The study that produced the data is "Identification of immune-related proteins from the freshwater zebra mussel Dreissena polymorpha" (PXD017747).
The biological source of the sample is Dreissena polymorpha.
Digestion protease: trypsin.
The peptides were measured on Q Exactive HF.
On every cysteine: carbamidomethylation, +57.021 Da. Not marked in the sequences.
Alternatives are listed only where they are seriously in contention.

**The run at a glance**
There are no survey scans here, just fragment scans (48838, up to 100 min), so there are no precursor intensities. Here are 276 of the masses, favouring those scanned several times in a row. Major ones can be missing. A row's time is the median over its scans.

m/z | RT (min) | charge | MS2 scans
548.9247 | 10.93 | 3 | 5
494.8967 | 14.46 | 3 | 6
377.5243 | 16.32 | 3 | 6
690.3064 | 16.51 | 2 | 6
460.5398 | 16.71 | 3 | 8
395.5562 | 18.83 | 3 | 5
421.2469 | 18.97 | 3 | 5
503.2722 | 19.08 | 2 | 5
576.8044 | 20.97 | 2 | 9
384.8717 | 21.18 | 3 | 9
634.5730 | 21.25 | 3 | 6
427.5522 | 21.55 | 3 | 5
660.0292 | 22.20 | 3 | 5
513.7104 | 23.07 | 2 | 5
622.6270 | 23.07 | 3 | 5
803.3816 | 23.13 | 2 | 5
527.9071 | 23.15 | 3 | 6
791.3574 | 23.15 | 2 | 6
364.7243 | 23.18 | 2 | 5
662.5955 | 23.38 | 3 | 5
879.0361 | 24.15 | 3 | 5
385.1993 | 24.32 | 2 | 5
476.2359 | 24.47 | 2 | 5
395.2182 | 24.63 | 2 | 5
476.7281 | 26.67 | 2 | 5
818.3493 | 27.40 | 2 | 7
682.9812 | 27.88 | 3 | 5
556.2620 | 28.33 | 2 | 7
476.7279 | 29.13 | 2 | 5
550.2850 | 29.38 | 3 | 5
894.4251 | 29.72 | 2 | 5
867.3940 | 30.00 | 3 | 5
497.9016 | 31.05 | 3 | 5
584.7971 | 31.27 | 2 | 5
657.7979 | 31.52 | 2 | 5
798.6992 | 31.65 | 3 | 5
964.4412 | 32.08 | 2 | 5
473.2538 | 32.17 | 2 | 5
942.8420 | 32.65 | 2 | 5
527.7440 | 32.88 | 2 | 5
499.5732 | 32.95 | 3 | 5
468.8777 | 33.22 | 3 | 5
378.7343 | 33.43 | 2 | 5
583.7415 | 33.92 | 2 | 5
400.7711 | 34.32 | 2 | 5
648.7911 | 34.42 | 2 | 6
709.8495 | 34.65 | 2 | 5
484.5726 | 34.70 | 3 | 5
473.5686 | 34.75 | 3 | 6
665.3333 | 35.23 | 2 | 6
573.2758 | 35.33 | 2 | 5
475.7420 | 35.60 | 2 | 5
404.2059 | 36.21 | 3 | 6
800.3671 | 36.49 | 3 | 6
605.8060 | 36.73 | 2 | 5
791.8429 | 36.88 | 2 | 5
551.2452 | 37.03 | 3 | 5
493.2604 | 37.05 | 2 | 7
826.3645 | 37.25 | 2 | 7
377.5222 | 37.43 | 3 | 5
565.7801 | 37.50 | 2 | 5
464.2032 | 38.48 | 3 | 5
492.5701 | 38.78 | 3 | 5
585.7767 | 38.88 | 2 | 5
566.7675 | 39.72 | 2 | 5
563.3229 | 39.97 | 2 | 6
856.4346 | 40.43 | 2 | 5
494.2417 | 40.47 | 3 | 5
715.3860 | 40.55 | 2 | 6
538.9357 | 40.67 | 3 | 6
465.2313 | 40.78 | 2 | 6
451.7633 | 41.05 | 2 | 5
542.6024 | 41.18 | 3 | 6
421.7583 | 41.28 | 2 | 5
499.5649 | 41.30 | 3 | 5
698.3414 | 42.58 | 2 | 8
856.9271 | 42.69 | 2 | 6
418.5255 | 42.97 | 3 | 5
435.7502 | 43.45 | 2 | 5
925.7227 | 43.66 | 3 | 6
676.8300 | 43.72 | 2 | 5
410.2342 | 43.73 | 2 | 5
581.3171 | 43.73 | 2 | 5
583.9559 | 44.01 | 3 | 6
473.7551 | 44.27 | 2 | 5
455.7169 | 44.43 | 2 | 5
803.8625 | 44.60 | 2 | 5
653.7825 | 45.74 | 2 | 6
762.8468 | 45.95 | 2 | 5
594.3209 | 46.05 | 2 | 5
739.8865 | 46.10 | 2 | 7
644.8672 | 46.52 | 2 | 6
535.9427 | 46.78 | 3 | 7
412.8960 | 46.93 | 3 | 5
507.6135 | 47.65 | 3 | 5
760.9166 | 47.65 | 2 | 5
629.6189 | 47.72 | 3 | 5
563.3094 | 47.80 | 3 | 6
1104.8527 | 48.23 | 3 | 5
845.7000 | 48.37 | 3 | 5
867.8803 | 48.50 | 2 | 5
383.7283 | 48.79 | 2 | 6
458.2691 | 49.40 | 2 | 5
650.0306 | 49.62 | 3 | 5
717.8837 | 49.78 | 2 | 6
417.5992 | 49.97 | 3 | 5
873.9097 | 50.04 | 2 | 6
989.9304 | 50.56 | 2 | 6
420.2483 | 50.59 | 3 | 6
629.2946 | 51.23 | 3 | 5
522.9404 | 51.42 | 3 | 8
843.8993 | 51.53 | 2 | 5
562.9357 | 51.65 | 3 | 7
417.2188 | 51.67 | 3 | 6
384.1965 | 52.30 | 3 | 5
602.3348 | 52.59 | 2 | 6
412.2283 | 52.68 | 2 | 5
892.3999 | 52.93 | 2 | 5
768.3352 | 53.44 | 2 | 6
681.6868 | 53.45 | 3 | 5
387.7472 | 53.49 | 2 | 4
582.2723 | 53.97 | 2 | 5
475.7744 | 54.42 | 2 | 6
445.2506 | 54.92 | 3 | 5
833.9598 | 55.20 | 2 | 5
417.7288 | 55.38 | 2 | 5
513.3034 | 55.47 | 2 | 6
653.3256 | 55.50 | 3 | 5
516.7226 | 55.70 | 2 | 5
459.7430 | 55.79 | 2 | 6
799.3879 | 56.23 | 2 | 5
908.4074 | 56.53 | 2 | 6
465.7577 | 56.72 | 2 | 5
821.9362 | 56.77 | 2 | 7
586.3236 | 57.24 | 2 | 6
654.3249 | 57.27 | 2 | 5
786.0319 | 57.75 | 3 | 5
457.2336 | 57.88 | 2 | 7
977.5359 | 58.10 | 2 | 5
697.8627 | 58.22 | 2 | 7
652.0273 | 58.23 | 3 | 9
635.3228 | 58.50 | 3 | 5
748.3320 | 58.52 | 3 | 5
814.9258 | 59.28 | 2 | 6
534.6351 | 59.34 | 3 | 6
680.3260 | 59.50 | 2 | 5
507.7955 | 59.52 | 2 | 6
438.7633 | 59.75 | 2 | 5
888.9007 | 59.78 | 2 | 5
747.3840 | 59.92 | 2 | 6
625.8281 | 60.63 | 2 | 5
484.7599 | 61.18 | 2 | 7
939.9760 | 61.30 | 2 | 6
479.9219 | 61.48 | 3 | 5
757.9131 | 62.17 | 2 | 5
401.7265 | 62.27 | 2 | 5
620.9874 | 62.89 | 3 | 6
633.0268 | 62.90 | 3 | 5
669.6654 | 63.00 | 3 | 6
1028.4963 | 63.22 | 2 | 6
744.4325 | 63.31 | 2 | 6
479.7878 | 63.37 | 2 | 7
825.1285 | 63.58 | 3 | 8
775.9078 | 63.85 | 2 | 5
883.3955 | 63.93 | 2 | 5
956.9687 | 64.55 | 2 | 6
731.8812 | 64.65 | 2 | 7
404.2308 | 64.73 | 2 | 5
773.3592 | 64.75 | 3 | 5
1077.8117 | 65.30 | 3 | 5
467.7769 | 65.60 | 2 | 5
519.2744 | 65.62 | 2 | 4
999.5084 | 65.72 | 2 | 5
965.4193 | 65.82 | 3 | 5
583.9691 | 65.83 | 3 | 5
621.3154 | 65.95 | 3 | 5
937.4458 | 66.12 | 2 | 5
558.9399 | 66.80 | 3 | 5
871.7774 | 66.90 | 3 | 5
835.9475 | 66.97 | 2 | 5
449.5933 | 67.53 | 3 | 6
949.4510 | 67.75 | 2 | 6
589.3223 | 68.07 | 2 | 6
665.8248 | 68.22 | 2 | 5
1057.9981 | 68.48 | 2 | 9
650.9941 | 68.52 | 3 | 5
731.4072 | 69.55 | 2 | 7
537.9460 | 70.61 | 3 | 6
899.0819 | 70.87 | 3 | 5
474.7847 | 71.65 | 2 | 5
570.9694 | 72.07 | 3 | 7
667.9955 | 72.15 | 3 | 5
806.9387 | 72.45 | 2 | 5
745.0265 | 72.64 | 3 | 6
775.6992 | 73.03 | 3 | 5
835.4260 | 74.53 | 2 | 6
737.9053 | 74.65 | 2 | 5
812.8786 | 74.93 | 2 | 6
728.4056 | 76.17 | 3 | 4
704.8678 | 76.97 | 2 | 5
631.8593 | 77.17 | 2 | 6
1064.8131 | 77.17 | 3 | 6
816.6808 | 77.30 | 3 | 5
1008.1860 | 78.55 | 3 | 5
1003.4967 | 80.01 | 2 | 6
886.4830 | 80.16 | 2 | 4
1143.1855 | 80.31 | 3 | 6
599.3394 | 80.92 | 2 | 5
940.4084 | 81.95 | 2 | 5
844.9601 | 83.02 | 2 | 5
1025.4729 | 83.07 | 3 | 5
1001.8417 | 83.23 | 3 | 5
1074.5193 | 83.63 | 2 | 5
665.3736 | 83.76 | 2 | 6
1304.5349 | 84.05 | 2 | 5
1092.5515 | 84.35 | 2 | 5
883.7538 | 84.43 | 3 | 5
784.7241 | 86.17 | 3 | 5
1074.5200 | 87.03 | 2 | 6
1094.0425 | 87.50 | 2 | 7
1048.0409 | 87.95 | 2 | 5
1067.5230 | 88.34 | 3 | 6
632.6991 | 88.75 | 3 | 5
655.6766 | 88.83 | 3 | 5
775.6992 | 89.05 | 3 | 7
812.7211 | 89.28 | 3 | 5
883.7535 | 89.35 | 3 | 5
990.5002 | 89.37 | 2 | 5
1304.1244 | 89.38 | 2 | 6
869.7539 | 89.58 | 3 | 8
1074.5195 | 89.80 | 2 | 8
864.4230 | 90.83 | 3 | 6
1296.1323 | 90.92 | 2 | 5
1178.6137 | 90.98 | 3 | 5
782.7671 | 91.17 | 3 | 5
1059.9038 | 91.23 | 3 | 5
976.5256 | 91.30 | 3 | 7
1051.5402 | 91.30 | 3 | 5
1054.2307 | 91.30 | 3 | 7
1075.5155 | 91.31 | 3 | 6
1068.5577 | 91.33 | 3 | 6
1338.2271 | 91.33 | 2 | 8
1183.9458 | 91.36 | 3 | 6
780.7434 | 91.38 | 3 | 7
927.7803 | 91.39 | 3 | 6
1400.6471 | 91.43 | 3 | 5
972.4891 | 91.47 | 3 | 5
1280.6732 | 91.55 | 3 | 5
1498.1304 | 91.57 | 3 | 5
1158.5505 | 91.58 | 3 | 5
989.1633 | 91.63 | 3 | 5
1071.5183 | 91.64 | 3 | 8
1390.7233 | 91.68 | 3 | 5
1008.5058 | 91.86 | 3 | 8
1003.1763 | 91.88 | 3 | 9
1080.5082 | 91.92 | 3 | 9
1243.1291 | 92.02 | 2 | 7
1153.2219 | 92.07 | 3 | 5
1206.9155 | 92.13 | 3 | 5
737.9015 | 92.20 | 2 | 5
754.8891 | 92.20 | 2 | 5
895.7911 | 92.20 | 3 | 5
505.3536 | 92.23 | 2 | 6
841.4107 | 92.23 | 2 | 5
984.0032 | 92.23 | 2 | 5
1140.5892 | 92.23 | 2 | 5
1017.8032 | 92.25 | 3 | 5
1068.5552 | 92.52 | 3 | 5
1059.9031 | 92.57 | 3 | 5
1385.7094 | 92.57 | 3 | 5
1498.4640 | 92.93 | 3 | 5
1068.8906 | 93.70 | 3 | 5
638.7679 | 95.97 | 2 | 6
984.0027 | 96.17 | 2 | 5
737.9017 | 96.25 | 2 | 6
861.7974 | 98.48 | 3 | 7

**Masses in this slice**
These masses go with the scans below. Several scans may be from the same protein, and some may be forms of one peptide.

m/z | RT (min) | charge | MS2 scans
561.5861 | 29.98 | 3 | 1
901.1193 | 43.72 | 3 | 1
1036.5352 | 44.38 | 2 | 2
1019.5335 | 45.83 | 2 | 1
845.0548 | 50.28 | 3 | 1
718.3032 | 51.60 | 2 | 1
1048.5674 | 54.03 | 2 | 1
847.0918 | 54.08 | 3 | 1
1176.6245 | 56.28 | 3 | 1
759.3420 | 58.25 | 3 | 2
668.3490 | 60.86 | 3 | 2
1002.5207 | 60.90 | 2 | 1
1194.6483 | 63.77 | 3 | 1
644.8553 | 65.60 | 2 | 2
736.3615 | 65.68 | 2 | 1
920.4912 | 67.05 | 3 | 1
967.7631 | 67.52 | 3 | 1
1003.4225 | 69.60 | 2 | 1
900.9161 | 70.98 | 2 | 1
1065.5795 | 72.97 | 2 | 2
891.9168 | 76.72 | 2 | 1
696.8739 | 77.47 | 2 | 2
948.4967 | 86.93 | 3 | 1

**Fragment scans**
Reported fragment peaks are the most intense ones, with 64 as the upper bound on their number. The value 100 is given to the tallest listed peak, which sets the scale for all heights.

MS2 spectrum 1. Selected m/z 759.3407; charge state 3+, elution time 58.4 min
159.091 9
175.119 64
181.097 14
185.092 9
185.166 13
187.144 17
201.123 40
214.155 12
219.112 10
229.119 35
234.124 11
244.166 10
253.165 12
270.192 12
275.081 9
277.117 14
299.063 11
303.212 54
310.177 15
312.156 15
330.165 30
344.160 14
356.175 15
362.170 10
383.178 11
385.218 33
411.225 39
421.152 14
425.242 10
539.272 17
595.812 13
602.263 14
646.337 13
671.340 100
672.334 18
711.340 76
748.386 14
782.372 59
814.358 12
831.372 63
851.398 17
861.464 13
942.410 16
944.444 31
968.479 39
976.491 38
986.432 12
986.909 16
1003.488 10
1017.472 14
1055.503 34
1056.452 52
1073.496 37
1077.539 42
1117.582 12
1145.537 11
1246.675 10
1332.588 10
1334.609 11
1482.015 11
Peptide call: IRDPNDACNFEICPYTYK - high
Assignments: y(5) at 671.340, b(6) at 711.340, y(6) at 831.372, b(7) at 782.372, b(9) at 1056.452, y(3) at 411.225, y(8) at 1073.496, b(3) at 385.218, y(7) at 944.444, b(8) at 942.410, y(2) at 310.177, b(6) 2+ at 356.175, b(10) 2+ at 602.263, int(PYT-H2O) at 344.160, int(FE) at 277.117, int(CPY) at 421.152, b(2) at 270.192, b(2)-NH3 at 253.165, b(7)-NH3 2+ at 383.178, y(10) at 1334.609, int(PYT) at 362.170, int(CN) at 275.081

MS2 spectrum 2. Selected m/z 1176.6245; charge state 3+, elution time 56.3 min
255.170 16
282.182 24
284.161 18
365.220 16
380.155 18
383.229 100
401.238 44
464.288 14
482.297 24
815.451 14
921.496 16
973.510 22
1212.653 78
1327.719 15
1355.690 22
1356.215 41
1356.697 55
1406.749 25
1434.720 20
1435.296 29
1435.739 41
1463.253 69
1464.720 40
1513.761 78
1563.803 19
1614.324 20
Peptide call: TVVTVTGGTGTQPVQTGTPDRTVVTVTGGTGTQPVR as its M+2 isotope - fairly high
Assignments: b(4)-H2O at 383.229, y(31) 2+ at 1513.761, y(24) 2+ at 1212.653, y(30) 2+ at 1463.253, b(4) at 401.238, b(28) 2+ at 1356.215, b(3)-H2O at 282.182, b(5)-H2O at 482.297, y(10) at 973.510, y(27) 2+ at 1355.690, y(29) 2+ at 1434.720, b(27) 2+ at 1327.719, y(8) at 815.451

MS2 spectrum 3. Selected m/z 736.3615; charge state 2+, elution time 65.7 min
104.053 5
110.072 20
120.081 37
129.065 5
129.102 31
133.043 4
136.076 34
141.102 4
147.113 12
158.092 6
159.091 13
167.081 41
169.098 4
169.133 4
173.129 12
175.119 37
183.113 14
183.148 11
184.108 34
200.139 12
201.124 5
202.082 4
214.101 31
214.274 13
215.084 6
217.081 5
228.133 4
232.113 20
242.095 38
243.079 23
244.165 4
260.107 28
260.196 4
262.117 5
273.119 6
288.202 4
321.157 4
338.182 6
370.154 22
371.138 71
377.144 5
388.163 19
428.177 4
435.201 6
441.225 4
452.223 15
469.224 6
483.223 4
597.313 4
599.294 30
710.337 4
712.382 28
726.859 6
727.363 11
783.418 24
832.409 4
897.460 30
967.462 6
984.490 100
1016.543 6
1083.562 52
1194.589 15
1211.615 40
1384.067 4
Peptide call: QMQVSNALFNYR as its M+1 isotope - high
Assignments: y(8) at 984.490, b(3)-NH3 at 371.138, y(9) at 1083.562, y(10) at 1211.615, b(2)-H2O at 242.095, imm F at 120.081, y(1) at 175.119, imm Y at 136.076, y(7) at 897.460, y(4) at 599.294, b(2) at 260.107, y(5) at 712.382, y(6) at 783.418, b(2)-NH3 at 243.079, b(3)-H2O at 370.154, a(2) at 232.113, b(3) at 388.163, y(3) at 452.223, y(10)-NH3 at 1194.589, int(QV-CO) at 200.139, precursor-H2O 2+ iso1 at 727.363, y(1)-NH3 at 158.092, y(2) at 338.182, precursor-H2O 2+ at 726.859, int(SNA) at 273.119, y(3)-NH3 at 435.201, y(8)-NH3 at 967.462, b(4)-H2O at 469.224, int(FN) at 262.117, imm M at 104.053, int(QV) at 228.133, y(2)-NH3 at 321.157, y(10)-H2O 2+ at 597.313, int(SN) at 202.082

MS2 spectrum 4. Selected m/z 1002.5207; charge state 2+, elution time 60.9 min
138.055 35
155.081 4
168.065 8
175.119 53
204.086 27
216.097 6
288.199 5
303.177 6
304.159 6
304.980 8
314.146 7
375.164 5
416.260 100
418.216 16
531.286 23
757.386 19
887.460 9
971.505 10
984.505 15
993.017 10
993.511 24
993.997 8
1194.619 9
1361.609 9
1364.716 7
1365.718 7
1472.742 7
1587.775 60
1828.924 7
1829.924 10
Peptide call: GSGATTFGLGQIRPEDIQR as its M+1 isotope - fairly high
Assignments: y(3) at 416.260, b(16) at 1587.775, y(1) at 175.119, precursor-NH3 2+ at 993.511, y(4) at 531.286, y(6) at 757.386, precursor-H2O 2+ at 993.017, b(18) iso1 at 1829.924, y(10)-NH3 at 1194.619, y(12)-NH3 iso1 at 1365.718, b(15) at 1472.742, b(18) at 1828.924, y(12)-NH3 at 1364.716, y(2) at 303.177, int(SGA) at 216.097

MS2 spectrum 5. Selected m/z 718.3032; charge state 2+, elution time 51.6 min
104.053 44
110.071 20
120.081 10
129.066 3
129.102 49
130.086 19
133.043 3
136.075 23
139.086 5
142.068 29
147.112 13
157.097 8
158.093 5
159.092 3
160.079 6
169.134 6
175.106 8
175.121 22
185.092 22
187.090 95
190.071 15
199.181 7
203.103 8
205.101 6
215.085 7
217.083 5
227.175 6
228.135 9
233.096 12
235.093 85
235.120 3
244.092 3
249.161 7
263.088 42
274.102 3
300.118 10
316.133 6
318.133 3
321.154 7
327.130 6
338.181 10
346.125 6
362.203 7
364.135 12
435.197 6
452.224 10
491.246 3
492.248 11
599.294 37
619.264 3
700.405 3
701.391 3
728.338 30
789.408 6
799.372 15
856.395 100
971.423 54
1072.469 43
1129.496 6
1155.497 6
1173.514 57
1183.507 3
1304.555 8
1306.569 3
Peptide call: MMTTDGAEFNYR - high
Assignments: y(7) at 856.395, a(2) at 235.093, y(10) at 1173.514, y(8) at 971.423, imm M at 104.053, y(9) at 1072.469, b(2) at 263.088, y(4) at 599.294, y(5) at 728.338, imm Y at 136.075, y(1) at 175.121, int(TT-H2O) at 185.092, y(6) at 799.372, int(MT) at 233.096, b(3) at 364.135, imm F at 120.081, y(2) at 338.181, y(3) at 452.224, int(TT) at 203.103, y(11) at 1304.555, int(TT-CO) at 175.106, int(MT-H2O) at 215.085, y(2)-NH3 at 321.154, b(3)-H2O at 346.125, y(3)-NH3 at 435.197, y(10)-H2O at 1155.497, int(MT-CO) at 205.101, y(1)-NH3 at 158.093, int(TD) at 217.083, int(GA) at 129.066, int(DGA) at 244.092, int(TDG) at 274.102

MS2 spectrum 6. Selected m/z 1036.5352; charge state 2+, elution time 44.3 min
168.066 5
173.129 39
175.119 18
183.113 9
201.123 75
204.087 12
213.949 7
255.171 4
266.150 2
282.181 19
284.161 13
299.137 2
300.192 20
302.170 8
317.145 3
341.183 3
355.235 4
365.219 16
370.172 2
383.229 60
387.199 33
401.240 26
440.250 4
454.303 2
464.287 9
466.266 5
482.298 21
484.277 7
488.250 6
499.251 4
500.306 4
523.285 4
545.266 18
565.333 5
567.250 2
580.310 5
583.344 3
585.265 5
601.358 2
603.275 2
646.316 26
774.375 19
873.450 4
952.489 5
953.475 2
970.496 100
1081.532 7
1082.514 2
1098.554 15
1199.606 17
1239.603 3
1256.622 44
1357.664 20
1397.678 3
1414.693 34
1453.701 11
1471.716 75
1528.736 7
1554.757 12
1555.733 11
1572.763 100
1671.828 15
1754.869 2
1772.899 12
Peptide call: TVVTVTGGTGTQPVQTGTPDR - high
Assignments: y(16) at 1572.763, y(9) at 970.496, b(2) at 201.123, y(15) at 1471.716, b(4)-H2O at 383.229, y(12) at 1256.622, a(2) at 173.129, y(14) at 1414.693, y(3) at 387.199, y(6) at 646.316, b(4) at 401.240, b(5)-H2O at 482.298, y(13) at 1357.664, b(3) at 300.192, y(7) at 774.375, b(3)-H2O at 282.181, y(5) at 545.266, y(1) at 175.119, y(10) at 1098.554, y(17) at 1671.828, int(TVT-H2O) at 284.161, y(16)-H2O at 1554.757, y(15)-H2O at 1453.701, y(16)-NH3 at 1555.733, b(2)-H2O at 183.113, int(TVT) at 302.170, y(10)-NH3 at 1081.532, y(4) at 488.250, y(9)-H2O at 952.489, b(5) at 500.306, y(8) at 873.450, y(12)-NH3 at 1239.603, b(6)-H2O at 583.344, int(TGGT) at 317.145, y(14)-NH3 at 1397.678, y(18)-H2O at 1754.869, y(9)-NH3 at 953.475, y(3)-NH3 at 370.172, b(6) at 601.358

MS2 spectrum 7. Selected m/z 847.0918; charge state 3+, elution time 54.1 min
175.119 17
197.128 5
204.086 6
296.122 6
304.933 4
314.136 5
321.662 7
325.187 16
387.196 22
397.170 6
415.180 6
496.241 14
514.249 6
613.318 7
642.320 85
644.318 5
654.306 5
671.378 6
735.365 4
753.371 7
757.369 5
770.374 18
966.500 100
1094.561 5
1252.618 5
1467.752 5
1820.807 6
Peptide call: GTPSETVVTVTGGTGTQPVQPGTPDR - fairly high
Assignments: y(9) at 966.500, y(6) at 642.320, y(3) at 387.196, y(7) at 770.374, y(1) at 175.119, int(QPV) at 325.187, b(8)-H2O at 753.371, int(PSETVV) at 613.318, y(6) 2+ at 321.662, int(PSE-H2O) at 296.122, int(PSETV) at 514.249, int(TPSE) at 415.180, b(7)-H2O at 654.306, y(12) at 1252.618, int(PV) at 197.128, y(10) at 1094.561, int(PSE) at 314.136

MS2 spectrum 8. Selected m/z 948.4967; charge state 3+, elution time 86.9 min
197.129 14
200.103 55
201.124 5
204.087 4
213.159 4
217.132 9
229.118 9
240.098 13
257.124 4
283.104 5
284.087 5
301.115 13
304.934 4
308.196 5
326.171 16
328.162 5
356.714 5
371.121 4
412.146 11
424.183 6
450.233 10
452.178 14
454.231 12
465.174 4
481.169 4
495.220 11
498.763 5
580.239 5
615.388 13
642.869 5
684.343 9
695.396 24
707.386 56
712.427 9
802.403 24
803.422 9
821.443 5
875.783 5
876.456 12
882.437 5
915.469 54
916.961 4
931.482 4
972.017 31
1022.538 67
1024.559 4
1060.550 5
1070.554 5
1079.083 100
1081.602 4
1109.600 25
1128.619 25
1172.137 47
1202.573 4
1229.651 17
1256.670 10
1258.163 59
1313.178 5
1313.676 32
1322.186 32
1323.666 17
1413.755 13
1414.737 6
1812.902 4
Peptide call: AQQGDSVLTIGMIDEMISQIPQGVRR as its M+1 isotope - high
Assignments: y(19) 2+ at 1079.083, y(18) 2+ at 1022.538, y(23) 2+ at 1258.163, y(12) 2+ at 707.386, b(2) at 200.103, y(16) 2+ at 915.469, y(21) 2+ at 1172.137, y(24)-NH3 2+ at 1313.676, y(24) 2+ at 1322.186, y(17) 2+ at 972.017, y(20) 2+ at 1128.619, y(6)-NH3 at 695.396, y(22) 2+ at 1229.651, int(QGD) at 301.115, y(12) at 1413.755, int(ID) at 229.118, y(6) at 712.427, b(3) at 328.162, y(11) 2+ at 642.869, int(IS) at 201.124, b(9)-H2O at 882.437, y(6) 2+ at 356.714, y(14) 2+ at 821.443, y(24)-H2O 2+ at 1313.178, b(11) at 1070.554, y(16)-NH3 at 1812.902, int(QQ) at 257.124, int(VL) at 213.159

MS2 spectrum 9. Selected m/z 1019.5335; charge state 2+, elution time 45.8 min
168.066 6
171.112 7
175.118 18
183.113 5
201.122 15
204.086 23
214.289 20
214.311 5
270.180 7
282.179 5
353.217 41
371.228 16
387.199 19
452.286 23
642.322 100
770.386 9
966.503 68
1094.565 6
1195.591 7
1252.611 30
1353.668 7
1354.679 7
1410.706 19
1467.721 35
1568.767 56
Peptide call: AVVTVTGGTGTQPVQPGTPDR - high
Assignments: y(6) at 642.322, y(9) at 966.503, y(16) at 1568.767, b(4)-H2O at 353.217, y(15) at 1467.721, y(12) at 1252.611, b(5)-H2O at 452.286, y(14) at 1410.706, y(3) at 387.199, y(1) at 175.118, b(4) at 371.228, int(VT) at 201.122, y(7) at 770.386, b(2) at 171.112, b(3) at 270.180, y(13) iso1 at 1354.679, y(13) at 1353.668, y(11) at 1195.591, y(10) at 1094.565, int(VT-H2O) at 183.113

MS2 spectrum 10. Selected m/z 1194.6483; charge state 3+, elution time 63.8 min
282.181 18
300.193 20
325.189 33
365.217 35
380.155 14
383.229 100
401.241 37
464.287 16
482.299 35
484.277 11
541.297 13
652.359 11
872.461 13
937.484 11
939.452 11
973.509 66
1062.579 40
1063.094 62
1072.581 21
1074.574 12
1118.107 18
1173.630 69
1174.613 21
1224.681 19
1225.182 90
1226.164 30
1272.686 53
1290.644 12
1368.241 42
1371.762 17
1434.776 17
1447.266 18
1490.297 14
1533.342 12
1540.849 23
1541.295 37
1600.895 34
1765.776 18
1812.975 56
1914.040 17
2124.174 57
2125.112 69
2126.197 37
Peptide call: TVVTVTSGTGTQPVQPITPDKTVVTVTGGTGTQPVR as its M+2 isotope - low; alternatively TVVTVTSGTGTQPVQ(+0.98)PITPDKTVVTVTGGTGTQPVR as its M+1 isotope - very low; alternatively TVVTVTSGTGTQ(+0.98)PVQPITPDKTVVTVTGGTGTQPVR as its M+1 isotope - very low
Assignments, assuming the first: b(4)-H2O at 383.229, y(24) 2+ iso1 at 1225.182, y(12) at 1173.630, y(10) at 973.509, y(21) at 2124.174, y(18) at 1812.975, y(13) at 1272.686, y(21) 2+ at 1062.579, b(4) at 401.241, b(5)-H2O at 482.299, y(16) at 1600.895, int(QPV) at 325.189, y(11) at 1072.581, b(3) at 300.193, y(24) 2+ at 1224.681, y(22)-NH3 2+ at 1118.107, b(3)-H2O at 282.181, y(14) at 1371.762, y(19) at 1914.040, y(30) 2+ at 1490.297, y(9) at 872.461, int(PDKTV) at 541.297

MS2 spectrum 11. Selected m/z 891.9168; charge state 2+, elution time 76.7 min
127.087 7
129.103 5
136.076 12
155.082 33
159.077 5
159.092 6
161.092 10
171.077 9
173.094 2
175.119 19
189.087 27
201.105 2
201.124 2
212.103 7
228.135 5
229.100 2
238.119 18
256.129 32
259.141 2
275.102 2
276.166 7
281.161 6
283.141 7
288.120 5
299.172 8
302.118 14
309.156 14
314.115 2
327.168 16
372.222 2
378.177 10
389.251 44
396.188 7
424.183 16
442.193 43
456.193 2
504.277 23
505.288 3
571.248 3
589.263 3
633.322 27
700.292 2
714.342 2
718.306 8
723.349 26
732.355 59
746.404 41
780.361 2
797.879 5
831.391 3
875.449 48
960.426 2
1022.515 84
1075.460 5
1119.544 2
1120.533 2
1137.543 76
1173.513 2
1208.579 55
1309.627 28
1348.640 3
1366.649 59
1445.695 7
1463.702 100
Peptide call: TSMPGTADFEIEDLTR - high
Assignments: y(13) at 1463.702, y(8) at 1022.515, y(9) at 1137.543, y(13) 2+ at 732.355, y(12) at 1366.649, y(10) at 1208.579, y(7) at 875.449, y(3) at 389.251, int(PGTAD) at 442.193, y(6) at 746.404, int(PG) at 155.082, int(PGT) at 256.129, y(11) at 1309.627, b(2) at 189.087, y(5) at 633.322, y(13)-H2O 2+ at 723.349, y(4) at 504.277, y(1) at 175.119, int(PGT-H2O) at 238.119, int(PGTA) at 327.168, b(3)-H2O at 302.118, a(2) at 161.092, b(2)-H2O at 171.077, int(PG-CO) at 127.087, y(13)-H2O at 1445.695, y(2) at 276.166, y(14) 2+ at 797.879, int(TAD) at 288.120, int(GT) at 159.077, int(PGTADF) at 589.263, y(12)-H2O at 1348.640, b(5)-H2O at 456.193, y(2)-NH3 at 259.141, int(TA) at 173.094, int(MP-CO) at 201.105, y(3)-NH3 at 372.222, int(MP) at 229.100

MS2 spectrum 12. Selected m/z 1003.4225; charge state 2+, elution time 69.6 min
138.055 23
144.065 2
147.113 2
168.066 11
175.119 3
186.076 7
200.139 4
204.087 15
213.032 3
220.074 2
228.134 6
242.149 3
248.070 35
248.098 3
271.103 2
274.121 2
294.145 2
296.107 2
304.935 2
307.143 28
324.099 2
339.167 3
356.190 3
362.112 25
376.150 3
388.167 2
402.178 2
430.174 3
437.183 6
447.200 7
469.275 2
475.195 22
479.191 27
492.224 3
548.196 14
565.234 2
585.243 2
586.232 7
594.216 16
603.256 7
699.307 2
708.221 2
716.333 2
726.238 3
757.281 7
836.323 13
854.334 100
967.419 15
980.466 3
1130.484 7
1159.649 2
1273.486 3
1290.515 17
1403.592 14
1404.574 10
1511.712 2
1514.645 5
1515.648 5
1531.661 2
Peptide call: SCNLQICYLPYDGDCK - high
Assignments: y(7) at 854.334, b(2) at 248.070, y(2) at 307.143, y(4) at 479.191, b(3) at 362.112, b(4) at 475.195, y(10) at 1290.515, y(5) at 594.216, y(8) at 967.419, int(PYDGD) at 548.196, y(11) at 1403.592, y(7)-H2O at 836.323, a(4) at 447.200, b(5) at 603.256, b(5)-NH3 at 586.232, y(9) at 1130.484, y(6) at 757.281, int(ICY) at 437.183, int(NL) at 228.134, int(NL-CO) at 200.139, int(NLQ) at 356.190, int(LQ) at 242.149, y(10)-NH3 at 1273.486, int(PYD) at 376.150, b(6) at 716.333, b(6)-NH3 at 699.307, int(CNL) at 388.167, y(12) at 1531.661, a(2) at 220.074, int(CY) at 324.099, y(1) at 147.113, int(NLQI) at 469.275, b(5)-H2O at 585.243, int(QIC) at 402.178, int(CY-CO) at 296.107, int(IC) at 274.121

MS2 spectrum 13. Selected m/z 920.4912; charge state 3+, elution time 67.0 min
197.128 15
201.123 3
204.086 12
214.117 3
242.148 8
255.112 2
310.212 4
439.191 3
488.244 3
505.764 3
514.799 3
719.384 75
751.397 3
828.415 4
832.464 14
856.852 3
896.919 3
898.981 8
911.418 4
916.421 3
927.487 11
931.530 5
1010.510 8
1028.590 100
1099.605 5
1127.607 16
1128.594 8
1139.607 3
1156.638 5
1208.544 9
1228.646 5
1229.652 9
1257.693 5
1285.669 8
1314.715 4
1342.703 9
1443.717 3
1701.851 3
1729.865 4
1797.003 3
Peptide call: TGTPDRTVVTVTGGTGTQPVLPGSFVGR as its M+2 isotope - fairly high
Assignments: y(10) at 1028.590, y(7) at 719.384, b(11) at 1127.607, int(PV) at 197.128, y(8) at 832.464, b(9) at 927.487, b(12) iso1 at 1229.652, b(14) at 1342.703, b(13) at 1285.669, b(10)-H2O at 1010.510, b(12) at 1228.646, y(12) at 1257.693, a(11) at 1099.605, y(11) at 1156.638, y(9) at 931.530, y(13) at 1314.715, b(18) at 1729.865, b(8) at 828.415, int(PVL) at 310.212, y(11)-NH3 at 1139.607, b(15) at 1443.717, y(10) 2+ at 514.799, b(10)-H2O 2+ at 505.764, int(TV) at 201.123

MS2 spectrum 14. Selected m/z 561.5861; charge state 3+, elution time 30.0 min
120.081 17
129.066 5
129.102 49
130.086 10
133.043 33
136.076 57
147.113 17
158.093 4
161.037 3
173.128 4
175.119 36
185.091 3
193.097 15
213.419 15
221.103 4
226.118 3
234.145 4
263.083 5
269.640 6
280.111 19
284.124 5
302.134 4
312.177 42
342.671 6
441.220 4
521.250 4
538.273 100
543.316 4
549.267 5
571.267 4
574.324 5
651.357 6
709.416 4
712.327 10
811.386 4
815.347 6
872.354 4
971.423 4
Peptide call: GYKEAYCCIPEHR - high
Assignments: y(4) at 538.273, imm Y at 136.076, y(2) at 312.177, y(1) at 175.119, imm C(cam) at 133.043, a(2) at 193.097, b(6) at 712.327, y(4) 2+ at 269.640, y(5) at 651.357, b(5) at 549.267, b(7) at 872.354, y(6) at 811.386, y(3) at 441.220, y(7) at 971.423, y(1)-NH3 at 158.093, y(4)-NH3 at 521.250

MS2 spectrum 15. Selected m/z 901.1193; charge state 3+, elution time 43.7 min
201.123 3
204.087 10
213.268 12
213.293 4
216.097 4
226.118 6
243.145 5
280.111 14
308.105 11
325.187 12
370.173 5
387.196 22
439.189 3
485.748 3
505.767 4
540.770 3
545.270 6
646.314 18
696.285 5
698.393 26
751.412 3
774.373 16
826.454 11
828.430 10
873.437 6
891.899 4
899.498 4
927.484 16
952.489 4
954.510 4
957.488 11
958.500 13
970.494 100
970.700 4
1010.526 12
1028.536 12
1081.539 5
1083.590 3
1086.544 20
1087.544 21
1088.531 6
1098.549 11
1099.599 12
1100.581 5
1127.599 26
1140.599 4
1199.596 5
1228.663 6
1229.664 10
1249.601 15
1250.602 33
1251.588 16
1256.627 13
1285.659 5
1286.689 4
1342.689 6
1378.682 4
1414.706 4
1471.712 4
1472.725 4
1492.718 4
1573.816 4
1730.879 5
Peptide call: TGTPDRTVVTVTGGTGTQPVQTGTPDR as its M+2 isotope - fairly high
Assignments: y(9) at 970.494, b(11) at 1127.599, y(3) at 387.196, y(6) at 646.314, y(7) at 774.373, b(9) at 927.484, y(12) at 1256.627, b(10)-H2O at 1010.526, b(10) at 1028.536, int(QPV) at 325.187, y(10) at 1098.549, b(8) at 828.430, b(12) iso1 at 1229.664, y(5) at 545.270, b(12) at 1228.663, int(QP) at 226.118, y(8) at 873.437, b(14) at 1342.689, y(11) at 1199.596, y(10)-NH3 at 1081.539, y(3)-NH3 at 370.173, b(13) at 1285.659, y(15) iso1 at 1472.725, y(9)-H2O at 952.489, a(9) at 899.498, int(TGG) at 216.097, b(10)-H2O 2+ at 505.767, b(20)-H2O 2+ at 954.510, y(14) at 1414.706, y(15) at 1471.712, y(9) 2+ at 485.748, y(10)-H2O 2+ at 540.770, int(TV) at 201.123

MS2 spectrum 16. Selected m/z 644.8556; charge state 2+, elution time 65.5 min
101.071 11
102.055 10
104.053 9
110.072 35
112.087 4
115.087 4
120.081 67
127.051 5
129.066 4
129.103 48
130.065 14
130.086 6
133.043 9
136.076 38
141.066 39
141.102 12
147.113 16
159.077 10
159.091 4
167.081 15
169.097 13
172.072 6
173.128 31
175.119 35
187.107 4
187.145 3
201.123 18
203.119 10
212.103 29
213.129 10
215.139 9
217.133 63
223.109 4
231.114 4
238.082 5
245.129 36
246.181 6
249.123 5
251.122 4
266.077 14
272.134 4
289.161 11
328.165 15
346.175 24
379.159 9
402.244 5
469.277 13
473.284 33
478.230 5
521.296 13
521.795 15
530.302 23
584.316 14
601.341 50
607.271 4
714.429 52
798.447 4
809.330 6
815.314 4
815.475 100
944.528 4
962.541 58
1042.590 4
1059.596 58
Peptide call: GTAPFTLQALNR - high
Assignments: y(7) at 815.475, imm F at 120.081, int(PF-CO) at 217.133, y(8) at 962.541, y(9) at 1059.596, y(6) at 714.429, y(5) at 601.341, b(2)-H2O at 141.066, int(PF) at 245.129, y(1) at 175.119, y(4) at 473.284, b(3)-H2O at 212.103, int(PFT) at 346.175, y(9) 2+ at 530.302, int(PFT-H2O) at 328.165, y(9)-H2O 2+ iso1 at 521.795, y(5)-NH3 at 584.316, int(AP) at 169.097, y(9)-H2O 2+ at 521.296, int(AP-CO) at 141.102, imm Q at 101.071, y(2) at 289.161, b(2) at 159.077, int(TL) at 215.139, y(3) at 402.244, int(FT) at 249.123, int(FT-H2O) at 231.114, y(2)-NH3 at 272.134, y(7)-NH3 at 798.447, imm R-NH3 at 112.087, y(8)-H2O at 944.528, int(TL-CO) at 187.145

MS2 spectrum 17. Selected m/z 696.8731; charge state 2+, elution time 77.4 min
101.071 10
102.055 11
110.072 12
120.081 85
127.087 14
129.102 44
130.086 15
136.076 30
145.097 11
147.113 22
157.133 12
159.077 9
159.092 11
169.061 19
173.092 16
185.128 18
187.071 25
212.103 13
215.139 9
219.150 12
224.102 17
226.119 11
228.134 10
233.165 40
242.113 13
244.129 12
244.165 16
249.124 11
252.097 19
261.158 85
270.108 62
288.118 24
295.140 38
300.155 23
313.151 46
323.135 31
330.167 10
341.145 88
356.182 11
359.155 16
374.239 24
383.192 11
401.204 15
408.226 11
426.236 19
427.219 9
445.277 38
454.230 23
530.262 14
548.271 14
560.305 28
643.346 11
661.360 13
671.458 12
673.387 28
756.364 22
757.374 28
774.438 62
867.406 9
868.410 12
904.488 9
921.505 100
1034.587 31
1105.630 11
Peptide call: EGTALFTLDALNK - high
Assignments: y(8) at 921.505, b(4)-H2O at 341.145, imm F at 120.081, y(2) at 261.158, y(7) at 774.438, b(3)-H2O at 270.108, y(1)-H2O at 129.102, y(4) at 445.277, y(9) at 1034.587, y(6) at 673.387, y(5) at 560.305, b(2) at 187.071, y(3) at 374.239, b(3) at 288.118, int(LDA) at 300.155, b(5)-H2O at 454.230, y(1) at 147.113, b(2)-H2O at 169.061, int(AL) at 185.128, int(TA) at 173.092, b(4) at 359.155, y(1)-NH3 at 130.086, int(TLDA) at 401.204, int(AL-CO) at 157.133, y(2)-NH3 at 244.129, int(FT) at 249.124, a(1) at 102.055, y(10) at 1105.630, int(TA-CO) at 145.097, int(TLD) at 330.167, int(LN) at 228.134, int(TL) at 215.139, a(2) at 159.077

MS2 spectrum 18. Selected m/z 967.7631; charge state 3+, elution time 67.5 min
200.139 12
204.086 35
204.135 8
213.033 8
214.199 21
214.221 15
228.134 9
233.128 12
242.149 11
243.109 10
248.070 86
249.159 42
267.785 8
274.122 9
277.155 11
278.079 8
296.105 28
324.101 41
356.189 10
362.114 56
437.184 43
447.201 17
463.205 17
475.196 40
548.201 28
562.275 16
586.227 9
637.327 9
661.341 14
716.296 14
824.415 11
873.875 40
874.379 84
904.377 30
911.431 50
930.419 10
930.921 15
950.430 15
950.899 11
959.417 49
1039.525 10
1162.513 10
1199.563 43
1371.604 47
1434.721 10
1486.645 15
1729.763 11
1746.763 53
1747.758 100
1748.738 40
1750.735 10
Peptide call: SCNLQICYLPYDGDCKSYVVCQR as its M+3 isotope - fairly high
Assignments: y(14) iso1 at 1747.758, b(2) at 248.070, y(14) 2+ iso1 at 874.379, b(3) at 362.114, y(14) at 1746.763, y(7) at 911.431, y(11) at 1371.604, y(9) at 1199.563, int(ICY) at 437.184, int(YL-CO) at 249.159, int(CY) at 324.101, y(14) 2+ at 873.875, b(4) at 475.196, int(CY-CO) at 296.105, int(PYDGD) at 548.201, y(3) at 463.205, a(4) at 447.201, y(4) at 562.275, y(12) at 1486.645, y(15) 2+ iso1 at 930.921, y(5) at 661.341, int(NL-CO) at 200.139, y(14)-NH3 at 1729.763, int(LQ) at 242.149, y(6) at 824.415, int(YL) at 277.155, y(15) 2+ at 930.419, int(NLQ) at 356.189, y(8) at 1039.525, b(5)-NH3 at 586.227, int(NL) at 228.134, int(IC) at 274.122

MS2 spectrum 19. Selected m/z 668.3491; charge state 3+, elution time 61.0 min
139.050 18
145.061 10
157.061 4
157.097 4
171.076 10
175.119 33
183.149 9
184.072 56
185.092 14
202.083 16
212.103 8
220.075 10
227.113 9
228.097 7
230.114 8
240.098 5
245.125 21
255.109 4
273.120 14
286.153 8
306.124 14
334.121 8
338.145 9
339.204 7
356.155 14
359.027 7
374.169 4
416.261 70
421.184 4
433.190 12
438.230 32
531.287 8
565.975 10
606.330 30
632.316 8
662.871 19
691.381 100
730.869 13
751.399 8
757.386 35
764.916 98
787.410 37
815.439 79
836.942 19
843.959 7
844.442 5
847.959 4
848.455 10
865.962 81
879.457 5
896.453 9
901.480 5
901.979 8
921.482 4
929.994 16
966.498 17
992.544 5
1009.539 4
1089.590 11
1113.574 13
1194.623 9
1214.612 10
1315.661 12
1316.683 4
Peptide call: GSGATTFGLGQIRPEDIQR - high
Assignments: y(12) 2+ at 691.381, y(13) 2+ at 764.916, y(15) 2+ at 865.962, y(14) 2+ at 815.439, y(3) at 416.261, b(3)-H2O at 184.072, y(6) at 757.386, y(1) at 175.119, y(10) 2+ at 606.330, a(4) at 245.125, y(11) 2+ at 662.871, b(3) at 202.083, y(17) 2+ at 929.994, b(4) at 273.120, b(5)-H2O at 356.155, b(2) at 145.061, y(7)-NH3 at 896.453, y(10)-NH3 at 1194.623, int(GAT) at 230.114, y(4) at 531.287, y(16) 2+ iso1 at 901.979, y(2)-NH3 at 286.153, int(GAT-H2O) at 212.103, y(16) 2+ at 901.480, y(8)-NH3 at 1009.539, b(4)-H2O at 255.109, y(17)-NH3 2+ at 921.482, b(5) at 374.169

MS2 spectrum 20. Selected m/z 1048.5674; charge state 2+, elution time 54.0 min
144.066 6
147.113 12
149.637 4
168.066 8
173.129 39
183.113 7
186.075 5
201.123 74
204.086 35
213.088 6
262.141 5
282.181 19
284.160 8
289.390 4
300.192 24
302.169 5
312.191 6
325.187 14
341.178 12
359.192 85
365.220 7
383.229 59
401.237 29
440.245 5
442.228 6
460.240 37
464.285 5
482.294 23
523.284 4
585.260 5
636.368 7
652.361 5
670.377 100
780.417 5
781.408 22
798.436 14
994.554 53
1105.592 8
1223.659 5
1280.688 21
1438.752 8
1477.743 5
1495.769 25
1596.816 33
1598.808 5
Peptide call: TVVTVTGGTGTQPVQPITPDK - high
Assignments: y(6) at 670.377, y(3) at 359.192, b(2) at 201.123, b(4)-H2O at 383.229, y(9) at 994.554, a(2) at 173.129, y(4) at 460.240, y(16) at 1596.816, b(4) at 401.237, y(15) at 1495.769, b(3) at 300.192, b(5)-H2O at 482.294, y(7)-NH3 at 781.408, y(12) at 1280.688, b(3)-H2O at 282.181, int(QPV) at 325.187, y(7) at 798.436, y(1) at 147.113, y(3)-H2O at 341.178, y(14) at 1438.752, y(10)-NH3 at 1105.592, int(TVT-H2O) at 284.160, int(PVQPIT) at 636.368, b(2)-H2O at 183.113, y(4)-H2O at 442.228, int(PIT) at 312.191, int(PD) at 213.088, y(2) at 262.141, int(TVT) at 302.169, y(11) at 1223.659, y(7)-H2O at 780.417, y(6)-H2O at 652.361

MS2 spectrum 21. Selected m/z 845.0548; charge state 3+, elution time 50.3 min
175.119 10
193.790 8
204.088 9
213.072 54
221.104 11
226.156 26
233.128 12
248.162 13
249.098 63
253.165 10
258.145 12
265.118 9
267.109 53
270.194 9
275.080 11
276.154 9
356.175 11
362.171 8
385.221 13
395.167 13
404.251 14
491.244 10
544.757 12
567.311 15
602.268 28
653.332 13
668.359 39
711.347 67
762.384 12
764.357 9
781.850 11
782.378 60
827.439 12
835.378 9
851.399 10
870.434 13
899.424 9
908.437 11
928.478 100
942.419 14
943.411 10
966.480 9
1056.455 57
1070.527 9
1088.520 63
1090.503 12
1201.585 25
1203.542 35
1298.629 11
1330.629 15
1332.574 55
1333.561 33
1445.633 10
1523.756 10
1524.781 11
Compared with scan 1, the neutral mass is about 257.14 Da heavier. The peaks in common include that scan's b(2), b(3), b(6), b(6) 2+, b(7), b(8), b(9) and b(10) 2+. Moved by the same mass: that scan's y(2) to 567.311 (y(4) here), y(3) to 668.359 (y(5) here), y(5) to 928.478 (y(7) here), y(6) to 1088.520 (y(8) here), y(7) to 1201.585 (y(9) here).
Peptide call: IRDPNDACNFEICPYTYKEK - high
Assignments: y(7) at 928.478, b(6) at 711.347, y(8) at 1088.520, b(7) at 782.378, b(9) at 1056.455, b(11) at 1332.574, y(5) at 668.359, b(10) at 1203.542, b(10) 2+ at 602.268, y(9) at 1201.585, y(10) at 1330.629, y(4) at 567.311, b(8) at 942.419, y(3) at 404.251, b(3) at 385.221, int(PYTYK) at 653.332, b(4)-NH3 2+ at 233.128, y(2)-H2O at 258.145, y(8) 2+ at 544.757, b(6) 2+ at 356.175, int(CN) at 275.080, b(12) at 1445.633, b(2)-NH3 at 253.165, y(2) at 276.154, b(7)-H2O at 764.357, b(2) at 270.194, int(YT) at 265.118, int(PYT) at 362.171

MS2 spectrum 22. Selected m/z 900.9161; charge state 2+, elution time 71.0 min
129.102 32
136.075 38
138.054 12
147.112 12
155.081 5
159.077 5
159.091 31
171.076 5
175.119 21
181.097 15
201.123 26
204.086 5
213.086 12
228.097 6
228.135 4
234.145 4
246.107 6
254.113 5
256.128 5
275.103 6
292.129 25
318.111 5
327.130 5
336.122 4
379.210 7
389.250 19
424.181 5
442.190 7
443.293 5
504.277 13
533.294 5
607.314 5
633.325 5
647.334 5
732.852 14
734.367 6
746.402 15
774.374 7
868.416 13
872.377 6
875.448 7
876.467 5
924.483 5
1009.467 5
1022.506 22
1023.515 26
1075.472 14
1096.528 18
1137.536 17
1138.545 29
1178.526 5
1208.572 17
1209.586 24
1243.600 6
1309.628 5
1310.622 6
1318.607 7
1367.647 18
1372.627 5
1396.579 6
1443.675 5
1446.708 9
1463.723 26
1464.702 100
Peptide call: TSM(+15.99)PGTADFEIEDLTR as its M+2 isotope - high
Assignments: y(9) iso1 at 1138.545, y(8) iso1 at 1023.515, y(8) at 1022.506, y(1) at 175.119, y(3) at 389.250, y(9) at 1137.536, y(10) at 1208.572, y(6) at 746.402, y(4) at 504.277, int(PGTAD) at 442.190, y(7) at 875.448, y(11) iso1 at 1310.622, b(3)-H2O at 318.111, int(PGT) at 256.128, y(5) at 633.325, b(2)-H2O at 171.076, y(11) at 1309.628, b(3) at 336.122

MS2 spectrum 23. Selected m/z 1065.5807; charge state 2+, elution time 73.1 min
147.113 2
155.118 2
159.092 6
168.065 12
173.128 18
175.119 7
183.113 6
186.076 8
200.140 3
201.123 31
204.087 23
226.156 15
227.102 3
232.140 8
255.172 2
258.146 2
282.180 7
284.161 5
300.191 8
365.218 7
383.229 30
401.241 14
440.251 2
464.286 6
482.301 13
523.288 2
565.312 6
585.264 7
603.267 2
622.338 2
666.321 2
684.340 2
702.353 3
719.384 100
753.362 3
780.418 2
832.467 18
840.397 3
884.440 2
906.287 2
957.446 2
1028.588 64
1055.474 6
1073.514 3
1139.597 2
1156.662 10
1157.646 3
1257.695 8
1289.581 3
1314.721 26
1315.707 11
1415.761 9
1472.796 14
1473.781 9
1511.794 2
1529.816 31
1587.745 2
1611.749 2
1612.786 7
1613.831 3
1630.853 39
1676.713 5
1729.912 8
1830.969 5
Peptide call: TVVTVTGGTGTQPVLPGSFVGR - high
Assignments: y(7) at 719.384, y(10) at 1028.588, y(17) at 1630.853, b(2) at 201.123, y(16) at 1529.816, b(4)-H2O at 383.229, y(13) at 1314.721, y(8) at 832.467, a(2) at 173.128, y(15) at 1472.796, b(4) at 401.241, b(5)-H2O at 482.301, y(14) at 1415.761, b(3) at 300.191, y(18) at 1729.912, y(2) at 232.140, y(12) at 1257.695, b(3)-H2O at 282.180, y(1) at 175.119, y(5) at 565.312, int(PVLPG) at 464.286, b(2)-H2O at 183.113, y(19) at 1830.969, y(17)-NH3 at 1613.831, y(7)-NH3 at 702.353, y(16)-H2O at 1511.794, int(VTG) at 258.146

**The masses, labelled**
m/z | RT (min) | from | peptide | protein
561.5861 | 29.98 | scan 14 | GYKEAYCCIPEHR | Chitin-binding type-2 domain-containing protein (A0A9D4CE42)
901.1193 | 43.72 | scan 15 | TGTPDRTVVTVTGGTGTQPVQTGTPDR as its M+2 isotope | Chitin-binding type-2 domain-containing protein (A0A9D4CE42)
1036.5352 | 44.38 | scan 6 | TVVTVTGGTGTQPVQTGTPDR | Chitin-binding type-2 domain-containing protein (A0A9D4CE42)
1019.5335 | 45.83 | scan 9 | AVVTVTGGTGTQPVQPGTPDR | Chitin-binding type-2 domain-containing protein (A0A9D4CE42)
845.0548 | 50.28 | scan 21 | IRDPNDACNFEICPYTYKEK | Chitin-binding type-2 domain-containing protein (A0A9D4CE42)
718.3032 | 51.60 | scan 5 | MMTTDGAEFNYR | Chitin-binding type-2 domain-containing protein (A0A9D4CE42)
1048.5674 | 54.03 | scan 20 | TVVTVTGGTGTQPVQPITPDK | Chitin-binding type-2 domain-containing protein (A0A9D4CE42)
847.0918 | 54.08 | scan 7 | GTPSETVVTVTGGTGTQPVQPGTPDR | Chitin-binding type-2 domain-containing protein (A0A9D4CE42)
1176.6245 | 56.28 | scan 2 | TVVTVTGGTGTQPVQTGTPDRTVVTVTGGTGTQPVR as its M+2 isotope | Chitin-binding type-2 domain-containing protein (A0A9D4CE42)
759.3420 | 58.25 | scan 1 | IRDPNDACNFEICPYTYK | Chitin-binding type-2 domain-containing protein (A0A9D4CE42)
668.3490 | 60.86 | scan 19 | GSGATTFGLGQIRPEDIQR | Chitin-binding type-2 domain-containing protein (A0A9D4CE42)
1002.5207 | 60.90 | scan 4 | GSGATTFGLGQIRPEDIQR as its M+1 isotope | Chitin-binding type-2 domain-containing protein (A0A9D4CE42)
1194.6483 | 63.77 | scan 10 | TVVTVTSGTGTQPVQPITPDKTVVTVTGGTGTQPVR as its M+2 isotope (uncertain) | Chitin-binding type-2 domain-containing protein (A0A9D4CE42)
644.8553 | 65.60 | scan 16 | GTAPFTLQALNR | Chitin-binding type-2 domain-containing protein (A0A9D4CE42)
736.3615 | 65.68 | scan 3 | QMQVSNALFNYR as its M+1 isotope | Chitin-binding type-2 domain-containing protein (A0A9D4CE42)
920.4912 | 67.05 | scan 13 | TGTPDRTVVTVTGGTGTQPVLPGSFVGR as its M+2 isotope | Chitin-binding type-2 domain-containing protein (A0A9D4CE42)
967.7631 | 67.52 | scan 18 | SCNLQICYLPYDGDCKSYVVCQR as its M+3 isotope | Chitin-binding type-2 domain-containing protein (A0A9D4CE42)
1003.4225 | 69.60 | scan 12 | SCNLQICYLPYDGDCK | Chitin-binding type-2 domain-containing protein (A0A9D4CE42)
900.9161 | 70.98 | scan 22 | TSM(+15.99)PGTADFEIEDLTR as its M+2 isotope | Chitin-binding type-2 domain-containing protein (A0A9D4CE42)
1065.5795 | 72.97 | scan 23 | TVVTVTGGTGTQPVLPGSFVGR | Chitin-binding type-2 domain-containing protein (A0A9D4CE42)
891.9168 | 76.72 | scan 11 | TSMPGTADFEIEDLTR | Chitin-binding type-2 domain-containing protein (A0A9D4CE42)
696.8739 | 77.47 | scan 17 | EGTALFTLDALNK | Chitin-binding type-2 domain-containing protein (A0A9D4CE42)
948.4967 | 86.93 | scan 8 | AQQGDSVLTIGMIDEMISQIPQGVRR as its M+1 isotope | Chitin-binding type-2 domain-containing protein (A0A9D4CE42)

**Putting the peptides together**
- Scans 1, 2, 3, 4, 5, 6, 7, 8, 9, 10, 11, 12, 13, 14, 15, 16, 17, 18, 19, 20, 21, 22 and 23: 21 peptides of Chitin-binding type-2 domain-containing protein (DPMN_064731, A0A9D4CE42). These scans cover residues 49-61, 174-185, 189-200, 204-245, 249-260, 595-613, 704-729, 772-792, 856-876, 955-1017, 1150-1213, 1266-1288, 1489-1501 and 1512-1531 of its 1800 residues.